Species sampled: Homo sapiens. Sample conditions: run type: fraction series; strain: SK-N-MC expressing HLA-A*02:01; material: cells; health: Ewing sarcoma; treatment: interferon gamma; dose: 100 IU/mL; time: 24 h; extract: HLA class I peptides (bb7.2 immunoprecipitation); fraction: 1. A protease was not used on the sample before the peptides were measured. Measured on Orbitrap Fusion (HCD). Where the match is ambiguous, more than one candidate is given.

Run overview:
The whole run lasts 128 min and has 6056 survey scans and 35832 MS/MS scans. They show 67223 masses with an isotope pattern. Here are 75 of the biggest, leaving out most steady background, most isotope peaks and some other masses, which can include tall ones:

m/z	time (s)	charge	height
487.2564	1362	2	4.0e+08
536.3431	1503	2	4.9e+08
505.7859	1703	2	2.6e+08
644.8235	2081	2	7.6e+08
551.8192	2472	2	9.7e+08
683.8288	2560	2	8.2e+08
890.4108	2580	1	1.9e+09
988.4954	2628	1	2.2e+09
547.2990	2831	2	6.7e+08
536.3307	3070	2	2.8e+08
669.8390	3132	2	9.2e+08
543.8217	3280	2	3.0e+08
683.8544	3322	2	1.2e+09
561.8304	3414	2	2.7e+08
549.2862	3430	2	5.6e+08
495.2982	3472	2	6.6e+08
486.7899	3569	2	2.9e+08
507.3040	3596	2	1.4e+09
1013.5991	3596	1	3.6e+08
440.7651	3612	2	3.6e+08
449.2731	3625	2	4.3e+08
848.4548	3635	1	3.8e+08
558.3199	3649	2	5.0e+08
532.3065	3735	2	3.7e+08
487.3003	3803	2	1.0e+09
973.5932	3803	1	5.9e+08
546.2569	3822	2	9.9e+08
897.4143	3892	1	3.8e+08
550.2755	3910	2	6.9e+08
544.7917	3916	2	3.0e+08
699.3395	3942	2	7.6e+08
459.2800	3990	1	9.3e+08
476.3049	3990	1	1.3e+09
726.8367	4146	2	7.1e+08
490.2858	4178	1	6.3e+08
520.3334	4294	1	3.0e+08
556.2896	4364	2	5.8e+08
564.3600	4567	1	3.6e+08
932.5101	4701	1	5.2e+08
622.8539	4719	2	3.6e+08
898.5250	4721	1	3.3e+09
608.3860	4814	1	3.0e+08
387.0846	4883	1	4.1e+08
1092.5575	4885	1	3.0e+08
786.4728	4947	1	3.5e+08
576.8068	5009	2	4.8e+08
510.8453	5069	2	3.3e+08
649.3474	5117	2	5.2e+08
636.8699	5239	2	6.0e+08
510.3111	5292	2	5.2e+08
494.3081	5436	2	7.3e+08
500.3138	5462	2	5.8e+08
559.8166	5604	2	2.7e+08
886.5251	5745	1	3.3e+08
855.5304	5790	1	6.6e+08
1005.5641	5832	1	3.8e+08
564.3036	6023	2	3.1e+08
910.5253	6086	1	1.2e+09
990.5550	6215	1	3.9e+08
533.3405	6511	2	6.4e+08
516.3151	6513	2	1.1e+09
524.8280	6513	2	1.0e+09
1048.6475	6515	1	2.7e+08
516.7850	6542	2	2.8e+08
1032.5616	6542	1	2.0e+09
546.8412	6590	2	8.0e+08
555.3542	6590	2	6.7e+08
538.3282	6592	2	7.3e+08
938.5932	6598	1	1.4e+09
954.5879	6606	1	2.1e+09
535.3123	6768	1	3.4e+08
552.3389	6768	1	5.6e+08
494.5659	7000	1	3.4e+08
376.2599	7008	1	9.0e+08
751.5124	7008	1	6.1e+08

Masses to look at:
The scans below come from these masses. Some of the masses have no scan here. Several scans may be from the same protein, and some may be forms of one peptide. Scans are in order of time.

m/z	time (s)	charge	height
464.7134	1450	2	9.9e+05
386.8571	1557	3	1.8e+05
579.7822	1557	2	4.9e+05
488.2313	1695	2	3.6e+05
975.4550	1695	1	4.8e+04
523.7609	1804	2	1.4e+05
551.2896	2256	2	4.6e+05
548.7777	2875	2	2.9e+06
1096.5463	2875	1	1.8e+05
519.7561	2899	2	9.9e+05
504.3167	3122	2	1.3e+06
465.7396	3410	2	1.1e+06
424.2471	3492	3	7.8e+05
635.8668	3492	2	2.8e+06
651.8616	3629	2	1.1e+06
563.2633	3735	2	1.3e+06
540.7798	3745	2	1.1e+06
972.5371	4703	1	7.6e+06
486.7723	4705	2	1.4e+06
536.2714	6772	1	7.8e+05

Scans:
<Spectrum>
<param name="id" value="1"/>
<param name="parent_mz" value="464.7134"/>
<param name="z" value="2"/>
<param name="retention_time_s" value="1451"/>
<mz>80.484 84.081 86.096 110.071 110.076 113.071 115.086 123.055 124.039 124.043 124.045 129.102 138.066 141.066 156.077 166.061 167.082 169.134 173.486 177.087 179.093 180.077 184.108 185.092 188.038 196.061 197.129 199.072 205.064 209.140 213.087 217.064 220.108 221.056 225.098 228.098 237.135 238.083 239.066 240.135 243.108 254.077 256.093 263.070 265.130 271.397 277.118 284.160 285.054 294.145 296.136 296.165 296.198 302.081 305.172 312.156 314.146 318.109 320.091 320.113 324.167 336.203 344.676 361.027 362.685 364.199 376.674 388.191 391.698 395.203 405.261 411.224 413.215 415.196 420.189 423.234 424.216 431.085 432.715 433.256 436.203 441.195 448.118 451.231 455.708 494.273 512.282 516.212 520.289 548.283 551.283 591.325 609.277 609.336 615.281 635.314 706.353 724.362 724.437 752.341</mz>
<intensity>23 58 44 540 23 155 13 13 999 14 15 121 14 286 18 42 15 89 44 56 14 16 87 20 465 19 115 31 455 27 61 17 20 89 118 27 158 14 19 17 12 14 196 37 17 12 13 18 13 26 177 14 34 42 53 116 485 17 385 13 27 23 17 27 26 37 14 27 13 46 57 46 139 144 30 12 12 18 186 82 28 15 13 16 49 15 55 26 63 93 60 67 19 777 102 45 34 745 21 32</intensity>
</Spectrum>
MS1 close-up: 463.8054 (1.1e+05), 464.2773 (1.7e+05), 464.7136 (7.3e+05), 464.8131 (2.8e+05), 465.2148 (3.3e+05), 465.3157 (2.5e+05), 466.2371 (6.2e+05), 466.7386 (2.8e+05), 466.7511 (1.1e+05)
Explained peaks: y6 = 609.336, y7 = 724.362, immonium H = 110.071, y3 = 314.146, b2 = 205.064, b3 = 320.091, b2-CH4SO = 141.066, b3-CH4SO = 256.093, precursor-CH4SO²⁺ = 432.715, y3-H2O = 296.136, internal-VH = 237.135, y4 = 413.215, internal-HS = 225.098, internal-DPV = 312.156, internal-PV = 197.129, b6 = 615.281, internal-PV-CO = 169.134, internal-PVVH = 433.256, y6-H2O = 591.325, internal-PVVHS = 520.289, internal-DP = 213.087, b6-CH4SO = 551.283, y2 = 177.087, y5 = 512.282, y6²⁺ = 305.172, precursor-H2O²⁺ = 455.708, y4-H2O = 395.203, internal-DPVV = 411.224, b3-H2O = 302.081, internal-M[+15.9949]D = 263.070, y7-H2O = 706.353, internal-PVV = 296.198, b7 = 752.341, b8²⁺ = 420.189, y8²⁺ = 436.203, internal-VH-CO = 209.140, internal-VHS = 324.167, y7²⁺ = 362.685, b5 = 516.212, internal-VVH = 336.203, internal-DP-CO = 185.092, y5-H2O = 494.273, y6-H2O²⁺ = 296.165, b7²⁺ = 376.674, internal-VVHS = 423.234
Peptide: GM[+15.9949]DPVVHSA (99%)
Source protein: 4'-phosphopantetheine phosphatase (PANK4, Q9NVE7)

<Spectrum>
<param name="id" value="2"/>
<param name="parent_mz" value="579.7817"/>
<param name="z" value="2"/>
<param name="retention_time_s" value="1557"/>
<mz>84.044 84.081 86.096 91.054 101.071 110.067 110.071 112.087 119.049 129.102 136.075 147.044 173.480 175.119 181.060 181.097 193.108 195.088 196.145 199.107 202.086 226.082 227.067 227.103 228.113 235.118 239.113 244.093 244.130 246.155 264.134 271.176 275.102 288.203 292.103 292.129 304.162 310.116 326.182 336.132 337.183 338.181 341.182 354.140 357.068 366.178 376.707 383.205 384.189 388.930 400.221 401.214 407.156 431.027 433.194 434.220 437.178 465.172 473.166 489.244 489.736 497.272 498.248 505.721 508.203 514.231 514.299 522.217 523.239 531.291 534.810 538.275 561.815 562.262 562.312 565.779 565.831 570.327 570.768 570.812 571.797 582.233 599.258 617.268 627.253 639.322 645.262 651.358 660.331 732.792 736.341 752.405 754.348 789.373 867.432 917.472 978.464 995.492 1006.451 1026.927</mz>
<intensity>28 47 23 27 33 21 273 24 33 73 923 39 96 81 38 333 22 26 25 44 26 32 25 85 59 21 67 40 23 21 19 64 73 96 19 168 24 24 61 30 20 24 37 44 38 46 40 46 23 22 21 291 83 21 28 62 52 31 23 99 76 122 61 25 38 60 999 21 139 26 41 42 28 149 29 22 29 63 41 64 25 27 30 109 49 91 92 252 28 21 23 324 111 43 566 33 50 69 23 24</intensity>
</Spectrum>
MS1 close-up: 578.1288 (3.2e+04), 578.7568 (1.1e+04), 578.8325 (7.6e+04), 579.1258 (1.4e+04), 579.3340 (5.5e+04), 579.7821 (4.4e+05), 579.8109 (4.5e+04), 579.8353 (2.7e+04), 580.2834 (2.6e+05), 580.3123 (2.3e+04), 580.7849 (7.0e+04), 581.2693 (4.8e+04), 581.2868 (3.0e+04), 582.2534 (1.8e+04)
Explained peaks: y4 = 514.299, immonium Y = 136.075, y7 = 867.432, y6 = 752.405, immonium H = 110.071, y5 = 651.358, b2 = 292.129, y4-NH3 = 497.272, a5 = 617.268, y8-H2O²⁺ = 489.244, y2 = 288.203, b5 = 645.262, internal-PE = 227.103, b3 = 407.156, y8-NH3²⁺ = 489.736, b2-NH3 = 275.102, y8 = 995.492, internal-TH = 239.113, y2-NH3 = 271.176, y7²⁺ = 434.220, y8²⁺ = 498.248, y5²⁺ = 326.182, b8²⁺ = 514.231, y8-NH3 = 978.464, b5-H2O = 627.253, internal-PER = 383.205, internal-PE-CO = 199.107, internal-DTH = 354.140, internal-QD = 244.093, y6²⁺ = 376.707, b4 = 508.203, immonium Q = 101.071, internal-DTH-H2O = 336.132, immonium E-H2O = 84.044, b8-NH3²⁺ = 505.721, immonium R-NH3 = 112.087, immonium L/I = 86.096, internal-HP = 235.118, y3-NH3 = 400.221, a2 = 264.134
Peptide: YQDTHPERL (99%)
Source protein: Mannose-1-phosphate guanylyltransferase regulatory subunit alpha (GMPPA, Q96IJ6)

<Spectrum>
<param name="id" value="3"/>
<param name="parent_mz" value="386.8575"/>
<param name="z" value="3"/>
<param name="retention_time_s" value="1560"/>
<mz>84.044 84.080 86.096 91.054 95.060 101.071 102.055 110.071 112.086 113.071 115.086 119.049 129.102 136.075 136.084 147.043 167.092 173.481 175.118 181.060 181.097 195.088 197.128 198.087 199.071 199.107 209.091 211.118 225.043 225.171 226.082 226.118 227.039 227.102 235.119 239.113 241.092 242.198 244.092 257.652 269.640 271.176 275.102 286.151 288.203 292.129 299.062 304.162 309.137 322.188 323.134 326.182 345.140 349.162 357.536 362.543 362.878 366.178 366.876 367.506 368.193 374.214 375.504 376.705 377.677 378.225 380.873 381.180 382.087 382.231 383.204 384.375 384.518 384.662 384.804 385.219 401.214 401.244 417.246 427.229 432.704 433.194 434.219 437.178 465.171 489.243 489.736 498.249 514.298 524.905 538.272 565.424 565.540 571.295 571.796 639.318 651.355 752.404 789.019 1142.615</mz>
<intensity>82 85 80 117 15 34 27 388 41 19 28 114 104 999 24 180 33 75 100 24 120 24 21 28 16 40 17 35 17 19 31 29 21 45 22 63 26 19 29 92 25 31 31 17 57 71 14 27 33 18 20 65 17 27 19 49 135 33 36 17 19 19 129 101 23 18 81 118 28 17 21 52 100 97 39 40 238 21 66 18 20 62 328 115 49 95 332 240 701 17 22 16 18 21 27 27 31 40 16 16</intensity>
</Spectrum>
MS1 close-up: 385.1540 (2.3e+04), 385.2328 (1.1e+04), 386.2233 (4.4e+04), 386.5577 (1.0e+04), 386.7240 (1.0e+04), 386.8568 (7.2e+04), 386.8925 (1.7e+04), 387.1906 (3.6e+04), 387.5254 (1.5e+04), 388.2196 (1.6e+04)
The same neutral mass as scan 2, at another charge and at about the same time. Shared peaks include scan 2's y2, y4, y5, y5²⁺, y6, y6²⁺, y7²⁺ and y8²⁺.
Explained peaks: immonium Y = 136.075, y4 = 514.298, immonium H = 110.071, y8-NH3²⁺ = 489.736, y7²⁺ = 434.219, y8²⁺ = 498.249, precursor-NH3³⁺ = 381.180, y6²⁺ = 376.705, y8-H2O²⁺ = 489.243, y4²⁺ = 257.652, immonium E-H2O = 84.044, immonium L/I = 86.096, b2 = 292.129, y3 = 417.246, y5²⁺ = 326.182, internal-TH = 239.113, y2 = 288.203, internal-PE = 227.102, immonium R-NH3 = 112.086, internal-PE-CO = 199.107, y6 = 752.404, internal-TH-CO = 211.118, immonium Q = 101.071, y5 = 651.355, b2-NH3 = 275.102, y2-NH3 = 271.176, internal-QD = 244.092, immonium E = 102.055, internal-HP = 235.119, internal-PER = 383.204, b5²⁺ = 323.134, y6-NH3²⁺ = 368.193, internal-QDT = 345.140, internal-PE-H2O = 209.091, internal-ER = 286.151
Peptide: YQDTHPERL (99%)
Source protein: Mannose-1-phosphate guanylyltransferase regulatory subunit alpha (GMPPA, Q96IJ6)

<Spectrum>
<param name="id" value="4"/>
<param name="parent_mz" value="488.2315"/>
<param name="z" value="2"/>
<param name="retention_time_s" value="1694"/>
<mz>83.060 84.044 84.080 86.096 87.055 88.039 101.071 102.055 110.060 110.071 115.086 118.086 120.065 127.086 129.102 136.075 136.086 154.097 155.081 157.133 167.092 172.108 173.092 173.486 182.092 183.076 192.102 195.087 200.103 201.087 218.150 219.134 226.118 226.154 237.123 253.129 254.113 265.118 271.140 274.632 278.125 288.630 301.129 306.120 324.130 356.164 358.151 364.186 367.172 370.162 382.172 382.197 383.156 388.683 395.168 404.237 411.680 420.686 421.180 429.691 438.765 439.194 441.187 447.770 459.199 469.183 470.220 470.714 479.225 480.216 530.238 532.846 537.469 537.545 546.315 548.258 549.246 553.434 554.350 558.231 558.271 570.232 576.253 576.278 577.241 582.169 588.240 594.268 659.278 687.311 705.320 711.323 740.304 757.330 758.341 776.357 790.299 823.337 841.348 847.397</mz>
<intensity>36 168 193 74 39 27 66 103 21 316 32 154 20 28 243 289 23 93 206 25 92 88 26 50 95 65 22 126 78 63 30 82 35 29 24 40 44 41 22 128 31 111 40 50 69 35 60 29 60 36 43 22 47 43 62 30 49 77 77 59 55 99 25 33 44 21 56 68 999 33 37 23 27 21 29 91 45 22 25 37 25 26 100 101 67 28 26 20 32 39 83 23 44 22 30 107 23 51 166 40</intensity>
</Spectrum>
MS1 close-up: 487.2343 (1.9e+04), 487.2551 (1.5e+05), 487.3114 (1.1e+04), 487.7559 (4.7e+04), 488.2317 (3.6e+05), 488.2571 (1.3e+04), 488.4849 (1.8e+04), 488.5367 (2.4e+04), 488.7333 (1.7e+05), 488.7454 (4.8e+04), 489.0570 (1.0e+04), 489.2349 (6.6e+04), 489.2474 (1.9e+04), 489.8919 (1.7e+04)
Explained peaks: precursor-H2O²⁺ = 479.225, immonium H = 110.071, immonium Y = 136.075, immonium E-H2O = 84.044, b8-NH3 = 841.348, y1 = 118.086, internal-GH = 195.087, b6-H2O²⁺ = 288.630, y7 = 776.357, immonium E = 102.055, y5 = 576.278, b6-H2O = 576.253, b5-H2O = 439.194, b2-H2O = 182.092, internal-GH-CO = 167.092, a2 = 172.108, y6 = 705.320, y2 = 219.134, b2 = 200.103, b8-NH3²⁺ = 421.180, b8-H2O²⁺ = 420.686, internal-EGH = 324.130, b6-NH3 = 577.241, a1 = 101.071, b2-NH3 = 183.076, internal-AE = 201.087, internal-AEGH = 395.168, internal-GHY = 358.151, b8²⁺ = 429.691, internal-EGH-H2O = 306.120, b4-NH3 = 383.156, internal-GHYT = 459.199, b3-NH3 = 254.113, b7-NH3 = 740.304, b4-H2O = 382.172, y7²⁺ = 388.683, internal-YT = 265.118, b3-H2O = 253.129, y8 = 847.397, internal-HY = 301.129, y6-H2O = 687.311, b7-H2O²⁺ = 370.162, y7-H2O = 758.341, y3-H2O = 364.186, internal-AE-CO = 173.092, y5-H2O = 558.271, internal-YT-CO = 237.123, b3 = 271.140, b7 = 757.330, y3 = 382.197, b6 = 594.268
Peptide: QAAEGHYTV (99%)
Source protein: Spartin (SPART, Q8N0X7)

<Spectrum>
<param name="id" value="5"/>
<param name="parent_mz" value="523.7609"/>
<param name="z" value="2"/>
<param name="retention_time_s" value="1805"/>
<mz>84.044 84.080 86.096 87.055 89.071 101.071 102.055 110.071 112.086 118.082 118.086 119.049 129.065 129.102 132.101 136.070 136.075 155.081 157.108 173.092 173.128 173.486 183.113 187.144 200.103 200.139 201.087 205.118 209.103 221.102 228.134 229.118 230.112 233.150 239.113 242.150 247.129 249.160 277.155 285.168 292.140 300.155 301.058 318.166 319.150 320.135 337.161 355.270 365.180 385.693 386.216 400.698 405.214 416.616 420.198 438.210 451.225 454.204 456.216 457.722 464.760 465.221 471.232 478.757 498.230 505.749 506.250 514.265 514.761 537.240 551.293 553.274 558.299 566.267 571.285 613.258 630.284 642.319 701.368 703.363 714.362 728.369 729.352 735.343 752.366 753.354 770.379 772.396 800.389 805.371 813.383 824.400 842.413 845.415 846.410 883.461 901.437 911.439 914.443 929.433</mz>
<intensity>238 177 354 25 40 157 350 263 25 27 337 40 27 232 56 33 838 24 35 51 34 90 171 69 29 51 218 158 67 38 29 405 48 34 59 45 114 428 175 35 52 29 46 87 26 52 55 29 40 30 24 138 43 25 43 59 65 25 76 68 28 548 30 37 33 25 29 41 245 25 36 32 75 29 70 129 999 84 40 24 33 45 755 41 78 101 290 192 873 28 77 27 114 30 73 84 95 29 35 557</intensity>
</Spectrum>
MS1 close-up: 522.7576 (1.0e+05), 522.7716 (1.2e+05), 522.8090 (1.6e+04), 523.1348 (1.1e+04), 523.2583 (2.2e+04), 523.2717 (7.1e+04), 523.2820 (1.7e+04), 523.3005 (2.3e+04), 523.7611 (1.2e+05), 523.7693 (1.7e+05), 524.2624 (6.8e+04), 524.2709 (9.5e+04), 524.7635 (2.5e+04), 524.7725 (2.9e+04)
Explained peaks: b5 = 630.284, b7 = 800.389, b6 = 729.352, b8 = 929.433, b8²⁺ = 465.221, y2-H2O = 229.118, immonium E = 102.055, y1 = 118.086, immonium E-H2O = 84.044, internal-AE = 201.087, a7 = 772.396, immonium Q = 101.071, b7²⁺ = 400.698, b5-NH3 = 613.258, y2 = 247.129, a8 = 901.437, y3 = 318.166, b8-H2O²⁺ = 456.216, internal-AE-CO = 173.092, internal-QT = 230.112, b6²⁺ = 365.180, b2 = 285.168, b4-NH3 = 498.230, y3-H2O = 300.155, immonium R-NH3 = 112.086, b3 = 386.216
Peptide: RQTEDVAEV (99%)
Source protein: CLIP-associating protein 1 (CLASP1, Q7Z460) (or a close relative)

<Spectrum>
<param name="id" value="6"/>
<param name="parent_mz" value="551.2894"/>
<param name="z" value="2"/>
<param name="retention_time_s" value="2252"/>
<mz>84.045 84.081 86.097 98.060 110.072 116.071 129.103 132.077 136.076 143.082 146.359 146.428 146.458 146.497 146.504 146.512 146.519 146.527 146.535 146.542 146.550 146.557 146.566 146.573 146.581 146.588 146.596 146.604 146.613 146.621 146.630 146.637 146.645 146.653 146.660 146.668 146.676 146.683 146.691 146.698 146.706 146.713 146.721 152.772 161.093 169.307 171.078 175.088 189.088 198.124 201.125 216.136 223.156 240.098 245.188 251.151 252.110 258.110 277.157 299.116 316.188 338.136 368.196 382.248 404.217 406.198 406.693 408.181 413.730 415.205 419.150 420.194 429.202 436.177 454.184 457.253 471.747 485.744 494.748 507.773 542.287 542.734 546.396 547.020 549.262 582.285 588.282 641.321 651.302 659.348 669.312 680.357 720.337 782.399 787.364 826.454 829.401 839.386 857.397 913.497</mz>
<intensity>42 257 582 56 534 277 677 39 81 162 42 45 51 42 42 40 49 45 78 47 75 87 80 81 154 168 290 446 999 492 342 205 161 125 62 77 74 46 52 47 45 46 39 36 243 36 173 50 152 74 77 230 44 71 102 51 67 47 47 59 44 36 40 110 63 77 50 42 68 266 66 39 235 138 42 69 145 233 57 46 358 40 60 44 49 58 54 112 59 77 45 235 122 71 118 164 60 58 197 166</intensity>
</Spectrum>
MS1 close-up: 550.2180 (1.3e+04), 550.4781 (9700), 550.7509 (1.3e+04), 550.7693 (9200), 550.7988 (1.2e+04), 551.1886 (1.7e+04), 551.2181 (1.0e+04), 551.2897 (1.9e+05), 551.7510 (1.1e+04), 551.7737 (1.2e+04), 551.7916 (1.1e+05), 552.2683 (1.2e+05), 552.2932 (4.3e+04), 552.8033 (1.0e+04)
Explained peaks: no assignments
Peptide: none found

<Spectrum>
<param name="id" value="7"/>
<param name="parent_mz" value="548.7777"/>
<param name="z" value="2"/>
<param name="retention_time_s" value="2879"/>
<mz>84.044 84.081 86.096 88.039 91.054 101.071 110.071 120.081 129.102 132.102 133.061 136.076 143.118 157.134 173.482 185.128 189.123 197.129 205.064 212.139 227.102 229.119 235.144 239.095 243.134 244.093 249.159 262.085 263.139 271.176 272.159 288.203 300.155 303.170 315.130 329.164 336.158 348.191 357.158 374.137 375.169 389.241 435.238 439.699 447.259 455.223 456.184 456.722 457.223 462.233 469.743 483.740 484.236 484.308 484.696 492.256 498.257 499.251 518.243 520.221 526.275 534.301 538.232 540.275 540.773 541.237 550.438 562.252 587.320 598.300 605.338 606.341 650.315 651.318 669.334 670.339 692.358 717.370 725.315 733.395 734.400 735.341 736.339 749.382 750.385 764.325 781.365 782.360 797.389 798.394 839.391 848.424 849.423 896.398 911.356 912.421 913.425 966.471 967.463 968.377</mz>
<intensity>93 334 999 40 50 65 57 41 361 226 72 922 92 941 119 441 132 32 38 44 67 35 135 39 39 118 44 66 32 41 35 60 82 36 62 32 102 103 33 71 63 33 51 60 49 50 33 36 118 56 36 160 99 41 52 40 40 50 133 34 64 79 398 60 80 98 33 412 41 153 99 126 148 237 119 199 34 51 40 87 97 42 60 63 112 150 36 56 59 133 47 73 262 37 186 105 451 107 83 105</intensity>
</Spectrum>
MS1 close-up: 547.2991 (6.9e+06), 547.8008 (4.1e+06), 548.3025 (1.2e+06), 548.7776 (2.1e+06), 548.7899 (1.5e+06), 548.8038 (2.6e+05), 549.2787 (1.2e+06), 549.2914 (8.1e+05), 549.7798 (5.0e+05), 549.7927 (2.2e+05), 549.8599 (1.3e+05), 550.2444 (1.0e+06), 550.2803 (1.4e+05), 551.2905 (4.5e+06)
Explained peaks: immonium L/I = 86.096, a2 = 157.134, immonium Y = 136.076, b2 = 185.128, y1 = 132.102, y4 = 598.300, y5 = 669.334, y7 = 912.421, y5-CH4SO = 605.338, immonium Q-NH3 = 84.044, y6-CH4SO = 733.395, b3 = 300.155, y4-CH4SO = 534.301, y7-CH4SO = 848.424, immonium Q = 101.071, internal-DQA = 315.130, y2 = 288.203, y6 = 797.389, y3 = 435.238, b5 = 499.251, y2-NH3 = 271.176, immonium D = 88.039, y7²⁺ = 456.722, a3 = 272.159
Peptide: ALDQAYM[+15.9949]RI (99%)
Source protein: Janus kinase and microtubule-interacting protein 2 (JAKMIP2, Q96AA8)

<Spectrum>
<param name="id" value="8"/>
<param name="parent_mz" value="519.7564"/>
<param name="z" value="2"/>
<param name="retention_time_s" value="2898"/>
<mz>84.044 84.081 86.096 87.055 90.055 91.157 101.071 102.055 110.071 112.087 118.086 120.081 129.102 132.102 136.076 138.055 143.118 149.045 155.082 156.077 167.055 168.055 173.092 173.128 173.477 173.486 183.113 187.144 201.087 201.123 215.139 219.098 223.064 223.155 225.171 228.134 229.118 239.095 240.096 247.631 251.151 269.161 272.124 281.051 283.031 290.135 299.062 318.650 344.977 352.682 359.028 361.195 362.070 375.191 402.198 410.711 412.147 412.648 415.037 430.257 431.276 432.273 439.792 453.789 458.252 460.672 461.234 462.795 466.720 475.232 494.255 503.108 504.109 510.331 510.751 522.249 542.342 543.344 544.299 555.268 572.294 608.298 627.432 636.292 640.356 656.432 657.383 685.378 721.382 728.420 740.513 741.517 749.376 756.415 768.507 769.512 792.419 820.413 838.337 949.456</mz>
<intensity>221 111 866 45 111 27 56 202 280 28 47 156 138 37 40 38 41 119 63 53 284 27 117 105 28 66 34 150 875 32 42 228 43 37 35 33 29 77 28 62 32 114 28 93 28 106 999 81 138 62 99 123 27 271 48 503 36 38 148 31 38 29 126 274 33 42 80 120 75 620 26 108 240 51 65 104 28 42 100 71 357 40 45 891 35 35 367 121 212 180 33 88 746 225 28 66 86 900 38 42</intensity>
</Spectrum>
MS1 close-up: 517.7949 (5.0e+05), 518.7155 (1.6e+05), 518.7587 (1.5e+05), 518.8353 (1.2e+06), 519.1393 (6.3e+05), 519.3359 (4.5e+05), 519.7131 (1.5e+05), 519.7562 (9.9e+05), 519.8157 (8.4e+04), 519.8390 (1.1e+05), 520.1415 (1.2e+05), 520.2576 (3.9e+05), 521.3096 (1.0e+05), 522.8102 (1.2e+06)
Explained peaks: b7 = 820.413, b5 = 636.292, y2-H2O = 201.087, immonium L/I = 86.096, b6 = 749.376, b8²⁺ = 475.232, b7²⁺ = 410.711, b5-CH4SO = 572.294, b6²⁺ = 375.191, y2 = 219.098, b7-CH4SO = 756.415, immonium E-H2O = 84.044, a6 = 721.382, immonium E = 102.055, immonium F = 120.081, b6-CH4SO = 685.378, y1 = 90.055, y3 = 290.135, b4 = 522.249, a7 = 792.419, b5²⁺ = 318.650, b8-NH3²⁺ = 466.720, precursor-H2O²⁺ = 510.751, b7-NH3²⁺ = 402.198, immonium N = 87.055, b8 = 949.456, a5 = 608.298, internal-NI = 228.134, b4-CH4SO = 458.252, y3-H2O = 272.124, immonium R-NH3 = 112.087, a4 = 494.255
Peptide: RM[+15.9949]AFNIAEA (99%)
Source protein: E3 ubiquitin-protein ligase TRIM13 (TRIM13, O60858)

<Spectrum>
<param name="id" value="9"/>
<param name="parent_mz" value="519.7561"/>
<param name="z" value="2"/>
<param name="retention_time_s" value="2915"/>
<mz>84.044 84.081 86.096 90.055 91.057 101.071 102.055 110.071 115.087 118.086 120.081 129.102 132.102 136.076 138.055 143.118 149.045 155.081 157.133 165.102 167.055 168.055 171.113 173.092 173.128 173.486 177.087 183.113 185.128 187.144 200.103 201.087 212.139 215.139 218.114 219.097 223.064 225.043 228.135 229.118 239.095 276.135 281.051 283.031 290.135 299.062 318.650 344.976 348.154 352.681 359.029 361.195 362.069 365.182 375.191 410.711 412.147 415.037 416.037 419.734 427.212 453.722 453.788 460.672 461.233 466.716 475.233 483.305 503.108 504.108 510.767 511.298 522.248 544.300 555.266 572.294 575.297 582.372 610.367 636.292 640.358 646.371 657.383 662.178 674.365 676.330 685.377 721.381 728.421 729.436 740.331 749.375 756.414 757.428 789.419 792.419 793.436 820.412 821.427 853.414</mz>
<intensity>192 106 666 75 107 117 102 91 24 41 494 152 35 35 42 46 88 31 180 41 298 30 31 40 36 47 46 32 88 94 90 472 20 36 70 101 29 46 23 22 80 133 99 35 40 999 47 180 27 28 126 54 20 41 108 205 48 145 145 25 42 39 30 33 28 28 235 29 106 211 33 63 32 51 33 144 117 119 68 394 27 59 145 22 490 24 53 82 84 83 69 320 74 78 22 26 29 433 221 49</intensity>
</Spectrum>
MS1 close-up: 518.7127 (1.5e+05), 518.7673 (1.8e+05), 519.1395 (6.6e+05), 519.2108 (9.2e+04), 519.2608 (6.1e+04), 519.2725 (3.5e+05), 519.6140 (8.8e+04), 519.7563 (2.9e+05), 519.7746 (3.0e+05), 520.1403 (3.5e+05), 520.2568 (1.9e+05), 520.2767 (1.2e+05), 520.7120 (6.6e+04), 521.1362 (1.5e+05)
The same precursor as scan 8 and at about the same time. Shared peaks include that scan's b6, b6²⁺, b7, b7²⁺, b8²⁺, y1, y2 and y3.
Explained peaks: immonium L/I = 86.096, immonium F = 120.081, y2-H2O = 201.087, b7 = 820.412, b5 = 636.292, b6 = 749.375, b8²⁺ = 475.233, b7²⁺ = 410.711, immonium E-H2O = 84.044, b5-CH4SO = 572.294, b6²⁺ = 375.191, immonium E = 102.055, y2 = 219.097, a6 = 721.381, y1 = 90.055, b7-CH4SO = 756.414, b6-CH4SO = 685.377, b5²⁺ = 318.650, y3 = 290.135, b4 = 522.248, b8-NH3²⁺ = 466.716, a7 = 792.419
Peptide: RM[+15.9949]AFNIAEA (98%)
Source protein: E3 ubiquitin-protein ligase TRIM13 (TRIM13, O60858)

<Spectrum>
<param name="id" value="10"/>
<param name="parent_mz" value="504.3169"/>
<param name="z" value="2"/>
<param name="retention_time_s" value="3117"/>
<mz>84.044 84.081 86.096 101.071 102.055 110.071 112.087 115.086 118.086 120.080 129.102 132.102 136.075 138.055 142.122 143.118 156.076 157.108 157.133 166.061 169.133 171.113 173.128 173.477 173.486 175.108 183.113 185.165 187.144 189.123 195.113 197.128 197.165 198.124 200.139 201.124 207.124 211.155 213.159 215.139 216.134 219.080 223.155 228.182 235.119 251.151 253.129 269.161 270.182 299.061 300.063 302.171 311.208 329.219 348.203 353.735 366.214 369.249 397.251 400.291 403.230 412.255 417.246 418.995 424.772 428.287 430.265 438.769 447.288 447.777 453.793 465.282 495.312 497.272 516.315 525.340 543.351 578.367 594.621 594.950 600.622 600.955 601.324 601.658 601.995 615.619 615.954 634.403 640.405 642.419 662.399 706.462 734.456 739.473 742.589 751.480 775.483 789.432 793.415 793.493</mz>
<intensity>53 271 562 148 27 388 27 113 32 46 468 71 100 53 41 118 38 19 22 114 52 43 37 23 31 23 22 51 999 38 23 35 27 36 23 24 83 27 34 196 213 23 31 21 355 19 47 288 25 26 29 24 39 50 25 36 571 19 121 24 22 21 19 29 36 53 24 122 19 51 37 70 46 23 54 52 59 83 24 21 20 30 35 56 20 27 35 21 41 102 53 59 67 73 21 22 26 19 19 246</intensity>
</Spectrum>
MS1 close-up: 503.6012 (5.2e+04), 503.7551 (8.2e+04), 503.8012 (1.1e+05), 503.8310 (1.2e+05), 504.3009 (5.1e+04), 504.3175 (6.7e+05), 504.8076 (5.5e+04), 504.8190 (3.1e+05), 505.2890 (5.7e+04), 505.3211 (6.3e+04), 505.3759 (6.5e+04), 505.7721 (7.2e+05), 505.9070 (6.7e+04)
Explained peaks: a2 = 187.144, y3 = 366.214, immonium L/I = 86.096, immonium H = 110.071, internal-PH = 235.119, y2 = 269.161, immonium K-NH3 = 84.081, y7 = 793.493, internal-SK = 216.134, b2 = 215.139, b8²⁺ = 438.769, y7²⁺ = 397.251, b6 = 642.419, y5 = 578.367, b4-NH3²⁺ = 207.124, b7 = 739.473, y1 = 132.102, y4 = 465.282, b5 = 543.351, y6 = 706.462, internal-SKIV = 428.287, b5-H2O = 525.340, internal-IV-CO = 185.165, internal-LSK = 329.219, precursor-H2O²⁺ = 495.312, internal-LSK-H2O = 311.208, internal-LS-CO = 173.128, y8²⁺ = 453.793, internal-SK-H2O = 198.124, y6²⁺ = 353.735, b2-H2O = 197.128, internal-IV = 213.159, y7-H2O = 775.483, y3-H2O = 348.203, internal-LS = 201.124, b4 = 430.265, b3 = 302.171, internal-LS-H2O = 183.113, b4-H2O = 412.255, y2-H2O = 251.151
Peptide: TLSKIVPHI (99%)
Source protein: CLIP-associating protein 1 (CLASP1, Q7Z460)

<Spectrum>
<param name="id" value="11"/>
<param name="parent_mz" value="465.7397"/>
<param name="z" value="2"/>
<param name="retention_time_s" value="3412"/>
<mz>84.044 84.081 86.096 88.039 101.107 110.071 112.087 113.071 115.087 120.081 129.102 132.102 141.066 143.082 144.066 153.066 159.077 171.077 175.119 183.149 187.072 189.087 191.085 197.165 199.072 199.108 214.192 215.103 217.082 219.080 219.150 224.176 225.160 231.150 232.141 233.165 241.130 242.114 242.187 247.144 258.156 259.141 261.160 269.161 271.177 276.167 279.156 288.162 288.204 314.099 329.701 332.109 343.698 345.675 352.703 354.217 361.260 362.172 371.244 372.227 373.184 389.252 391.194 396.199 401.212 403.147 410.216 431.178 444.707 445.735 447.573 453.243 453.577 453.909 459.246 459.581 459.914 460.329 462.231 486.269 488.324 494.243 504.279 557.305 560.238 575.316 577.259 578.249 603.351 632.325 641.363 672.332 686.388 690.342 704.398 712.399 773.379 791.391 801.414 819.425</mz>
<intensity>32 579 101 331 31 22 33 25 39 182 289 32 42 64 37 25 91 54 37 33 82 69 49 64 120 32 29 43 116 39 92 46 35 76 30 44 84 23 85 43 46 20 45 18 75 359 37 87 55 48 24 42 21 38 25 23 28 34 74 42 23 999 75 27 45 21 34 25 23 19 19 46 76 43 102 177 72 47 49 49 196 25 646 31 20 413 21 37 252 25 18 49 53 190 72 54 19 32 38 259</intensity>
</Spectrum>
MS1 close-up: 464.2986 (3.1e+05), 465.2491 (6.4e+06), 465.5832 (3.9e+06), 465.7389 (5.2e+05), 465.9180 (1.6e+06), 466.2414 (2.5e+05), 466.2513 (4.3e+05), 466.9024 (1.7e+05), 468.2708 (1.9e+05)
Explained peaks: immonium L/I = 86.096, y7 = 712.399, a2 = 191.085, b2 = 219.080, y1 = 132.102, immonium H = 110.071, y6 = 641.363, y2 = 269.161
Peptide: SMAALTSHL (90%)
Source protein: Methyl-CpG-binding domain protein 4 (MBD4, O95243)
Apparently also in the isolation window: KLFVDTDADTRL (3+), giving b2 = 242.187, y2 = 288.204, b3 = 389.252, b4 = 488.324, y4 = 504.279, y5 = 575.316, b5 = 603.351, y6 = 690.342, b6 = 704.398, y7 = 791.391, b7 = 819.425

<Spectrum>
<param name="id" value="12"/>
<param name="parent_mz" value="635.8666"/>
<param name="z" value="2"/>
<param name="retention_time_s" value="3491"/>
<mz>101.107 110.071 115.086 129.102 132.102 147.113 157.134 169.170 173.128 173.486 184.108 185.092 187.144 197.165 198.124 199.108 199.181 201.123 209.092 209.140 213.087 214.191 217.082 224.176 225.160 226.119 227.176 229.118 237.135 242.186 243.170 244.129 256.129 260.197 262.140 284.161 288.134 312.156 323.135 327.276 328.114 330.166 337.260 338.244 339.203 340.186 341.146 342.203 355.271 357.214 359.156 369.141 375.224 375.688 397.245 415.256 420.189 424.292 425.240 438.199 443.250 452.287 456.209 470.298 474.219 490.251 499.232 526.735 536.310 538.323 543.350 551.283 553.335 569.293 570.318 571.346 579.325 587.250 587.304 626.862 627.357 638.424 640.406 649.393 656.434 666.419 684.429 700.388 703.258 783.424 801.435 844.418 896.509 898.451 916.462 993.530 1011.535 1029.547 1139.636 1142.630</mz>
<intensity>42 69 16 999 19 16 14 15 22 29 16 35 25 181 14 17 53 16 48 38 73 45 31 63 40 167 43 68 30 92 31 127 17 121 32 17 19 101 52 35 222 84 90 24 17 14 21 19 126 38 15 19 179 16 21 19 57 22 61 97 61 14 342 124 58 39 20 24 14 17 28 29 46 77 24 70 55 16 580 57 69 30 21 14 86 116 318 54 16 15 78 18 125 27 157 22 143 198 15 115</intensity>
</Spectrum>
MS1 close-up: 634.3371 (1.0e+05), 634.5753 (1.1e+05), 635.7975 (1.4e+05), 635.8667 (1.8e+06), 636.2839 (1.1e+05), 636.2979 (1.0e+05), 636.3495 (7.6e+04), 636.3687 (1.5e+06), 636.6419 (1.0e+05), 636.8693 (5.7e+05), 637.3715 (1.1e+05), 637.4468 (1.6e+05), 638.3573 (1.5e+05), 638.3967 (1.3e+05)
Explained peaks: y5 = 587.304, internal-PDDK = 456.209, b6 = 684.429, internal-PDD = 328.114, y9 = 1029.547, y3 = 375.224, y8 = 916.462, b9 = 1011.535, internal-DK = 244.129, b3 = 355.271, b8 = 896.509, b4 = 470.298, y2 = 260.197, b6-H2O = 666.419, y10 = 1142.630, internal-IDT-H2O = 312.156, b2 = 242.186, b3-H2O = 337.260, a6 = 656.434, internal-IDT = 330.166, y7 = 801.435, y5-H2O = 569.293, internal-PD = 213.087, b5 = 571.346, precursor-NH3²⁺ = 627.357, internal-ID = 229.118, b2-H2O = 224.176, internal-LIDT = 443.250, precursor-H2O²⁺ = 626.862, y6 = 700.388, internal-LI-CO = 199.181, b5-H2O = 553.335, a2 = 214.191, internal-LI = 227.176, a1 = 101.107, b2-NH3 = 225.160, y4 = 490.251, y3-H2O = 357.214, a3 = 327.276, internal-PD-CO = 185.092, y2-NH3 = 243.170, internal-DT = 217.082, a5 = 543.350, y8-H2O = 898.451, b3-NH3 = 338.244, b10²⁺ = 570.318, b9-H2O = 993.530, internal-LID = 342.203, y1 = 132.102, internal-ID-CO = 201.123, b10 = 1139.636, y7-H2O = 783.424, internal-DDK = 359.156, b4-H2O = 452.287
Peptide: KLIDTIPDDKL (99%)
Source protein: RecQ-like DNA helicase BLM (BLM, P54132)

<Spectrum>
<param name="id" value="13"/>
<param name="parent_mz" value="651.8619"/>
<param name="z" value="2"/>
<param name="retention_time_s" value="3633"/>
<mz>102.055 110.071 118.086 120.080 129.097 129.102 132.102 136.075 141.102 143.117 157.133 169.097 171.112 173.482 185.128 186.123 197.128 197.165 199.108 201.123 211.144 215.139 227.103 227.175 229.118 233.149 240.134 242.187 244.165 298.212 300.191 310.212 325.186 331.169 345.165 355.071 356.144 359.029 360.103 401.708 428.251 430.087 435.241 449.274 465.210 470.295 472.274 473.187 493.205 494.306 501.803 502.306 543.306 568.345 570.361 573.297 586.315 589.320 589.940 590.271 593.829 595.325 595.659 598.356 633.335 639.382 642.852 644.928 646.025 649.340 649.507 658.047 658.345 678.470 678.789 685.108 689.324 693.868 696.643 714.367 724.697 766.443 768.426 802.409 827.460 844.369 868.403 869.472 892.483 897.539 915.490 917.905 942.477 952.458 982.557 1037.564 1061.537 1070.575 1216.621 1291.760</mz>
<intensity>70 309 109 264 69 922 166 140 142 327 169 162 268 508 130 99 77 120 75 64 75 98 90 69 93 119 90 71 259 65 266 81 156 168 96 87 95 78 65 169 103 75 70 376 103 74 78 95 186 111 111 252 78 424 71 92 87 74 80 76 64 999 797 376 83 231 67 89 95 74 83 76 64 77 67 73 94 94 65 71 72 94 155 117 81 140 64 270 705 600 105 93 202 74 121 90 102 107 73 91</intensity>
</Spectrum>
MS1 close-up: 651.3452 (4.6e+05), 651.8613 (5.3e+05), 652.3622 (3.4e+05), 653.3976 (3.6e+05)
Explained peaks: b8 = 942.477, y1 = 132.102, y2 = 233.149, b9 = 1070.575, y9 = 1061.537, y2-H2O = 215.139, b10²⁺ = 586.315, b7 = 827.460, b4 = 470.295, b2 = 242.187, b6 = 714.367, immonium E = 102.055, precursor-H2O²⁺ = 642.852
Peptide: KLLDEDLDKTL (90%)
Source protein: Kinesin-like protein KIF20B (KIF20B, Q96Q89)

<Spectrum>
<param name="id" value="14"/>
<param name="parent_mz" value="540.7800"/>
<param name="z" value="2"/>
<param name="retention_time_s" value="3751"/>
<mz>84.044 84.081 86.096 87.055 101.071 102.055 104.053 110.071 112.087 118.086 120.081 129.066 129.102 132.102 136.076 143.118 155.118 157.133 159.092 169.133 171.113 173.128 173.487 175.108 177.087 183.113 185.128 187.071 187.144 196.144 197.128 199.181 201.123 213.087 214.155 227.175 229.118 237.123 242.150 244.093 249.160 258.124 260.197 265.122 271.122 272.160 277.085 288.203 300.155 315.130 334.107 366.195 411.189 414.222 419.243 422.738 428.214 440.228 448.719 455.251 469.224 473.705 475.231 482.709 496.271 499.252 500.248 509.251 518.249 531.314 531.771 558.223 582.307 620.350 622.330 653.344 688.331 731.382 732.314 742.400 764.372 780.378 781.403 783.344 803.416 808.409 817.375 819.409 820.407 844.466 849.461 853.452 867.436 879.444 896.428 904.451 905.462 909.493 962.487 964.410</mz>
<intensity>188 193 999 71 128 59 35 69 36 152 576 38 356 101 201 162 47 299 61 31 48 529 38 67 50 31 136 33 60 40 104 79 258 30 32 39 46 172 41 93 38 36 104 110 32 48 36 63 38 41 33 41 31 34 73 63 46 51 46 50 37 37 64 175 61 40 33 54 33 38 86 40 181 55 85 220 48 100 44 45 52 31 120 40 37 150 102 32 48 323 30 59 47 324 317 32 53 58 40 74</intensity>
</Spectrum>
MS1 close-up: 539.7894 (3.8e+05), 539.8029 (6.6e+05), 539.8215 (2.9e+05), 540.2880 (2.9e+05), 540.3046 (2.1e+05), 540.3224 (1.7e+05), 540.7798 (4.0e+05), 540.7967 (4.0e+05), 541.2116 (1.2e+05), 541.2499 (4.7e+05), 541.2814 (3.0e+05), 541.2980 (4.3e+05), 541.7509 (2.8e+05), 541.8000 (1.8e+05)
Relative to scan 7, this peptide measures about 16.00 Da lighter. Shared peaks include that scan's b2, b3, b5, y1 and y2. Moved by the same mass: that scan's y3 to 419.243, y4 to 582.307, y5 to 653.344, y6 to 781.403, y7 to 896.428.
Explained peaks: immonium L/I = 86.096, y7 = 896.428, a2 = 157.133, y5 = 653.344, immonium Y = 136.076, immonium Q-NH3 = 84.044, y4 = 582.307, b2 = 185.128, immonium Q = 101.071, y6 = 781.403, y1 = 132.102, precursor-H2O²⁺ = 531.771, y3 = 419.243, b8²⁺ = 475.231, y2 = 288.203, y6-NH3 = 764.372, a3 = 272.160, y7²⁺ = 448.719, b4 = 428.214, internal-DQA = 315.130, b5 = 499.252, b3 = 300.155, immonium R-NH3 = 112.087, immonium M = 104.053, b4-NH3 = 411.189
Peptide: ALDQAYMRI (99%)
Source protein: Janus kinase and microtubule-interacting protein 2 (JAKMIP2, Q96AA8)

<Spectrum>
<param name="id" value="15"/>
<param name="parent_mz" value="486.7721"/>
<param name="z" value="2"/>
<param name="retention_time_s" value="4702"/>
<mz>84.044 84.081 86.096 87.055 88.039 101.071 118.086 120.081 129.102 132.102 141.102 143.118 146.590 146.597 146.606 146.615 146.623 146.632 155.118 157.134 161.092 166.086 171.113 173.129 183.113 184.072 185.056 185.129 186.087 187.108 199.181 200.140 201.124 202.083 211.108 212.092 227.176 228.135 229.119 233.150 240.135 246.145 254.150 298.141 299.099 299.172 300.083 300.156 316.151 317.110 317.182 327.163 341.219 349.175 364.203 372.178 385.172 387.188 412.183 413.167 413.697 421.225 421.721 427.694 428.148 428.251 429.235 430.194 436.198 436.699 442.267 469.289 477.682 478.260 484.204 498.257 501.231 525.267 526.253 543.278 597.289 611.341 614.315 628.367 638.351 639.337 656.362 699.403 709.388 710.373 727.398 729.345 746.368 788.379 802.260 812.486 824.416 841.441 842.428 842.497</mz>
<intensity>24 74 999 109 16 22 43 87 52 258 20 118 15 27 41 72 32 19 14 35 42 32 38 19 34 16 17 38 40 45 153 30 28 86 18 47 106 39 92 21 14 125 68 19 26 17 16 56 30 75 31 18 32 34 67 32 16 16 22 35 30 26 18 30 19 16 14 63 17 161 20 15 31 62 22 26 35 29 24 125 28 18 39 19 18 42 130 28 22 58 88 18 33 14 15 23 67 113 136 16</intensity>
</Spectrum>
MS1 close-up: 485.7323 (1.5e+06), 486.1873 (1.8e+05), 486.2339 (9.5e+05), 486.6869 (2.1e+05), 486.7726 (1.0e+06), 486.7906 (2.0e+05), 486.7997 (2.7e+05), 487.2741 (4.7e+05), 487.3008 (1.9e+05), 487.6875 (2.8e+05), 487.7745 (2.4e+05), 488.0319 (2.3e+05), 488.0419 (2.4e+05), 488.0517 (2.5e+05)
Explained peaks: immonium L/I = 86.096, y1 = 132.102, a2 = 199.181, y8-NH3 = 842.428, b6 = 656.362, y2 = 246.145, b5 = 543.278, b8 = 841.441, immonium N = 87.055, b2 = 227.176, y2-NH3 = 229.119, b7 = 727.398, internal-NS = 202.083, internal-NSD = 317.110, b8-NH3 = 824.416, internal-LNSD = 430.194, precursor-NH3²⁺ = 478.260, b7-NH3 = 710.373, y3-NH3 = 300.156, b6-NH3 = 639.337, internal-AN = 186.087, y2-H2O = 228.135, y6-H2O = 614.315, internal-LA = 185.129, internal-LA-CO = 157.134, y7 = 746.368, b3 = 341.219, y3 = 317.182, internal-SDL = 316.151, b5-H2O = 525.267, a7 = 699.403, internal-NSD-H2O = 299.099, b5-NH3 = 526.253, b7-H2O = 709.388, a6 = 628.367, internal-SDL-H2O = 298.141, b6-H2O = 638.351, y7-NH3 = 729.345, y3-H2O = 299.172, immonium D = 88.039, internal-SDLA = 387.188, internal-NS-H2O = 184.072, b4 = 428.251
Peptide: ILNSDLANL (99%)
Source protein: Ribulose-phosphate 3-epimerase (RPE, Q96AT9) (or a close relative)

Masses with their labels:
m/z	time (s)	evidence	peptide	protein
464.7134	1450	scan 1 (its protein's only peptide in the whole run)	GM[+15.9949]DPVVHSA	PANK4 (rests on one peptide)
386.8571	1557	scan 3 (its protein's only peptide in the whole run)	YQDTHPERL	GMPPA (rests on one peptide)
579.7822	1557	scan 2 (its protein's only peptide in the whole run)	YQDTHPERL	GMPPA (rests on one peptide)
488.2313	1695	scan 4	QAAEGHYTV	SPART
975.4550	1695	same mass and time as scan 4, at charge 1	QAAEGHYTV	SPART
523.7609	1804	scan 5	RQTEDVAEV	CLASP1 (or a close relative)
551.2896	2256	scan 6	unknown	-
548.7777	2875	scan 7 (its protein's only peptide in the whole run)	ALDQAYM[+15.9949]RI	JAKMIP2 (rests on one peptide)
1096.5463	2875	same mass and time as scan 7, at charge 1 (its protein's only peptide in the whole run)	ALDQAYM[+15.9949]RI	JAKMIP2 (rests on one peptide)
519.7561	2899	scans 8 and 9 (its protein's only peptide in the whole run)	RM[+15.9949]AFNIAEA	TRIM13 (rests on one peptide)
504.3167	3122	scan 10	TLSKIVPHI	CLASP1
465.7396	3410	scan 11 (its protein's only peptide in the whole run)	SMAALTSHL	MBD4 (rests on one peptide)
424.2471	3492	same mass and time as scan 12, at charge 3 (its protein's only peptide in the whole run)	KLIDTIPDDKL	BLM (rests on one peptide)
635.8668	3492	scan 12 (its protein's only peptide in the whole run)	KLIDTIPDDKL	BLM (rests on one peptide)
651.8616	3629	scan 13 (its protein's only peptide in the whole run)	KLLDEDLDKTL	KIF20B (rests on one peptide)
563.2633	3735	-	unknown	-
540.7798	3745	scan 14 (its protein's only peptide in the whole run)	ALDQAYMRI	JAKMIP2 (rests on one peptide)
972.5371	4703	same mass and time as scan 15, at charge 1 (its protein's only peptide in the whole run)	ILNSDLANL	RPE (or a close relative) (rests on one peptide)
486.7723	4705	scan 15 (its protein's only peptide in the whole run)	ILNSDLANL	RPE (or a close relative) (rests on one peptide)
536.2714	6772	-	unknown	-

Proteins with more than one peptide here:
- Scans 5 and 10: 2 peptides of CLIP-associating protein 1 (CLASP1, Q7Z460). These scans cover residues 164-172 and 852-860 of its 1538 residues. 1 of the peptides could also come from a close relative.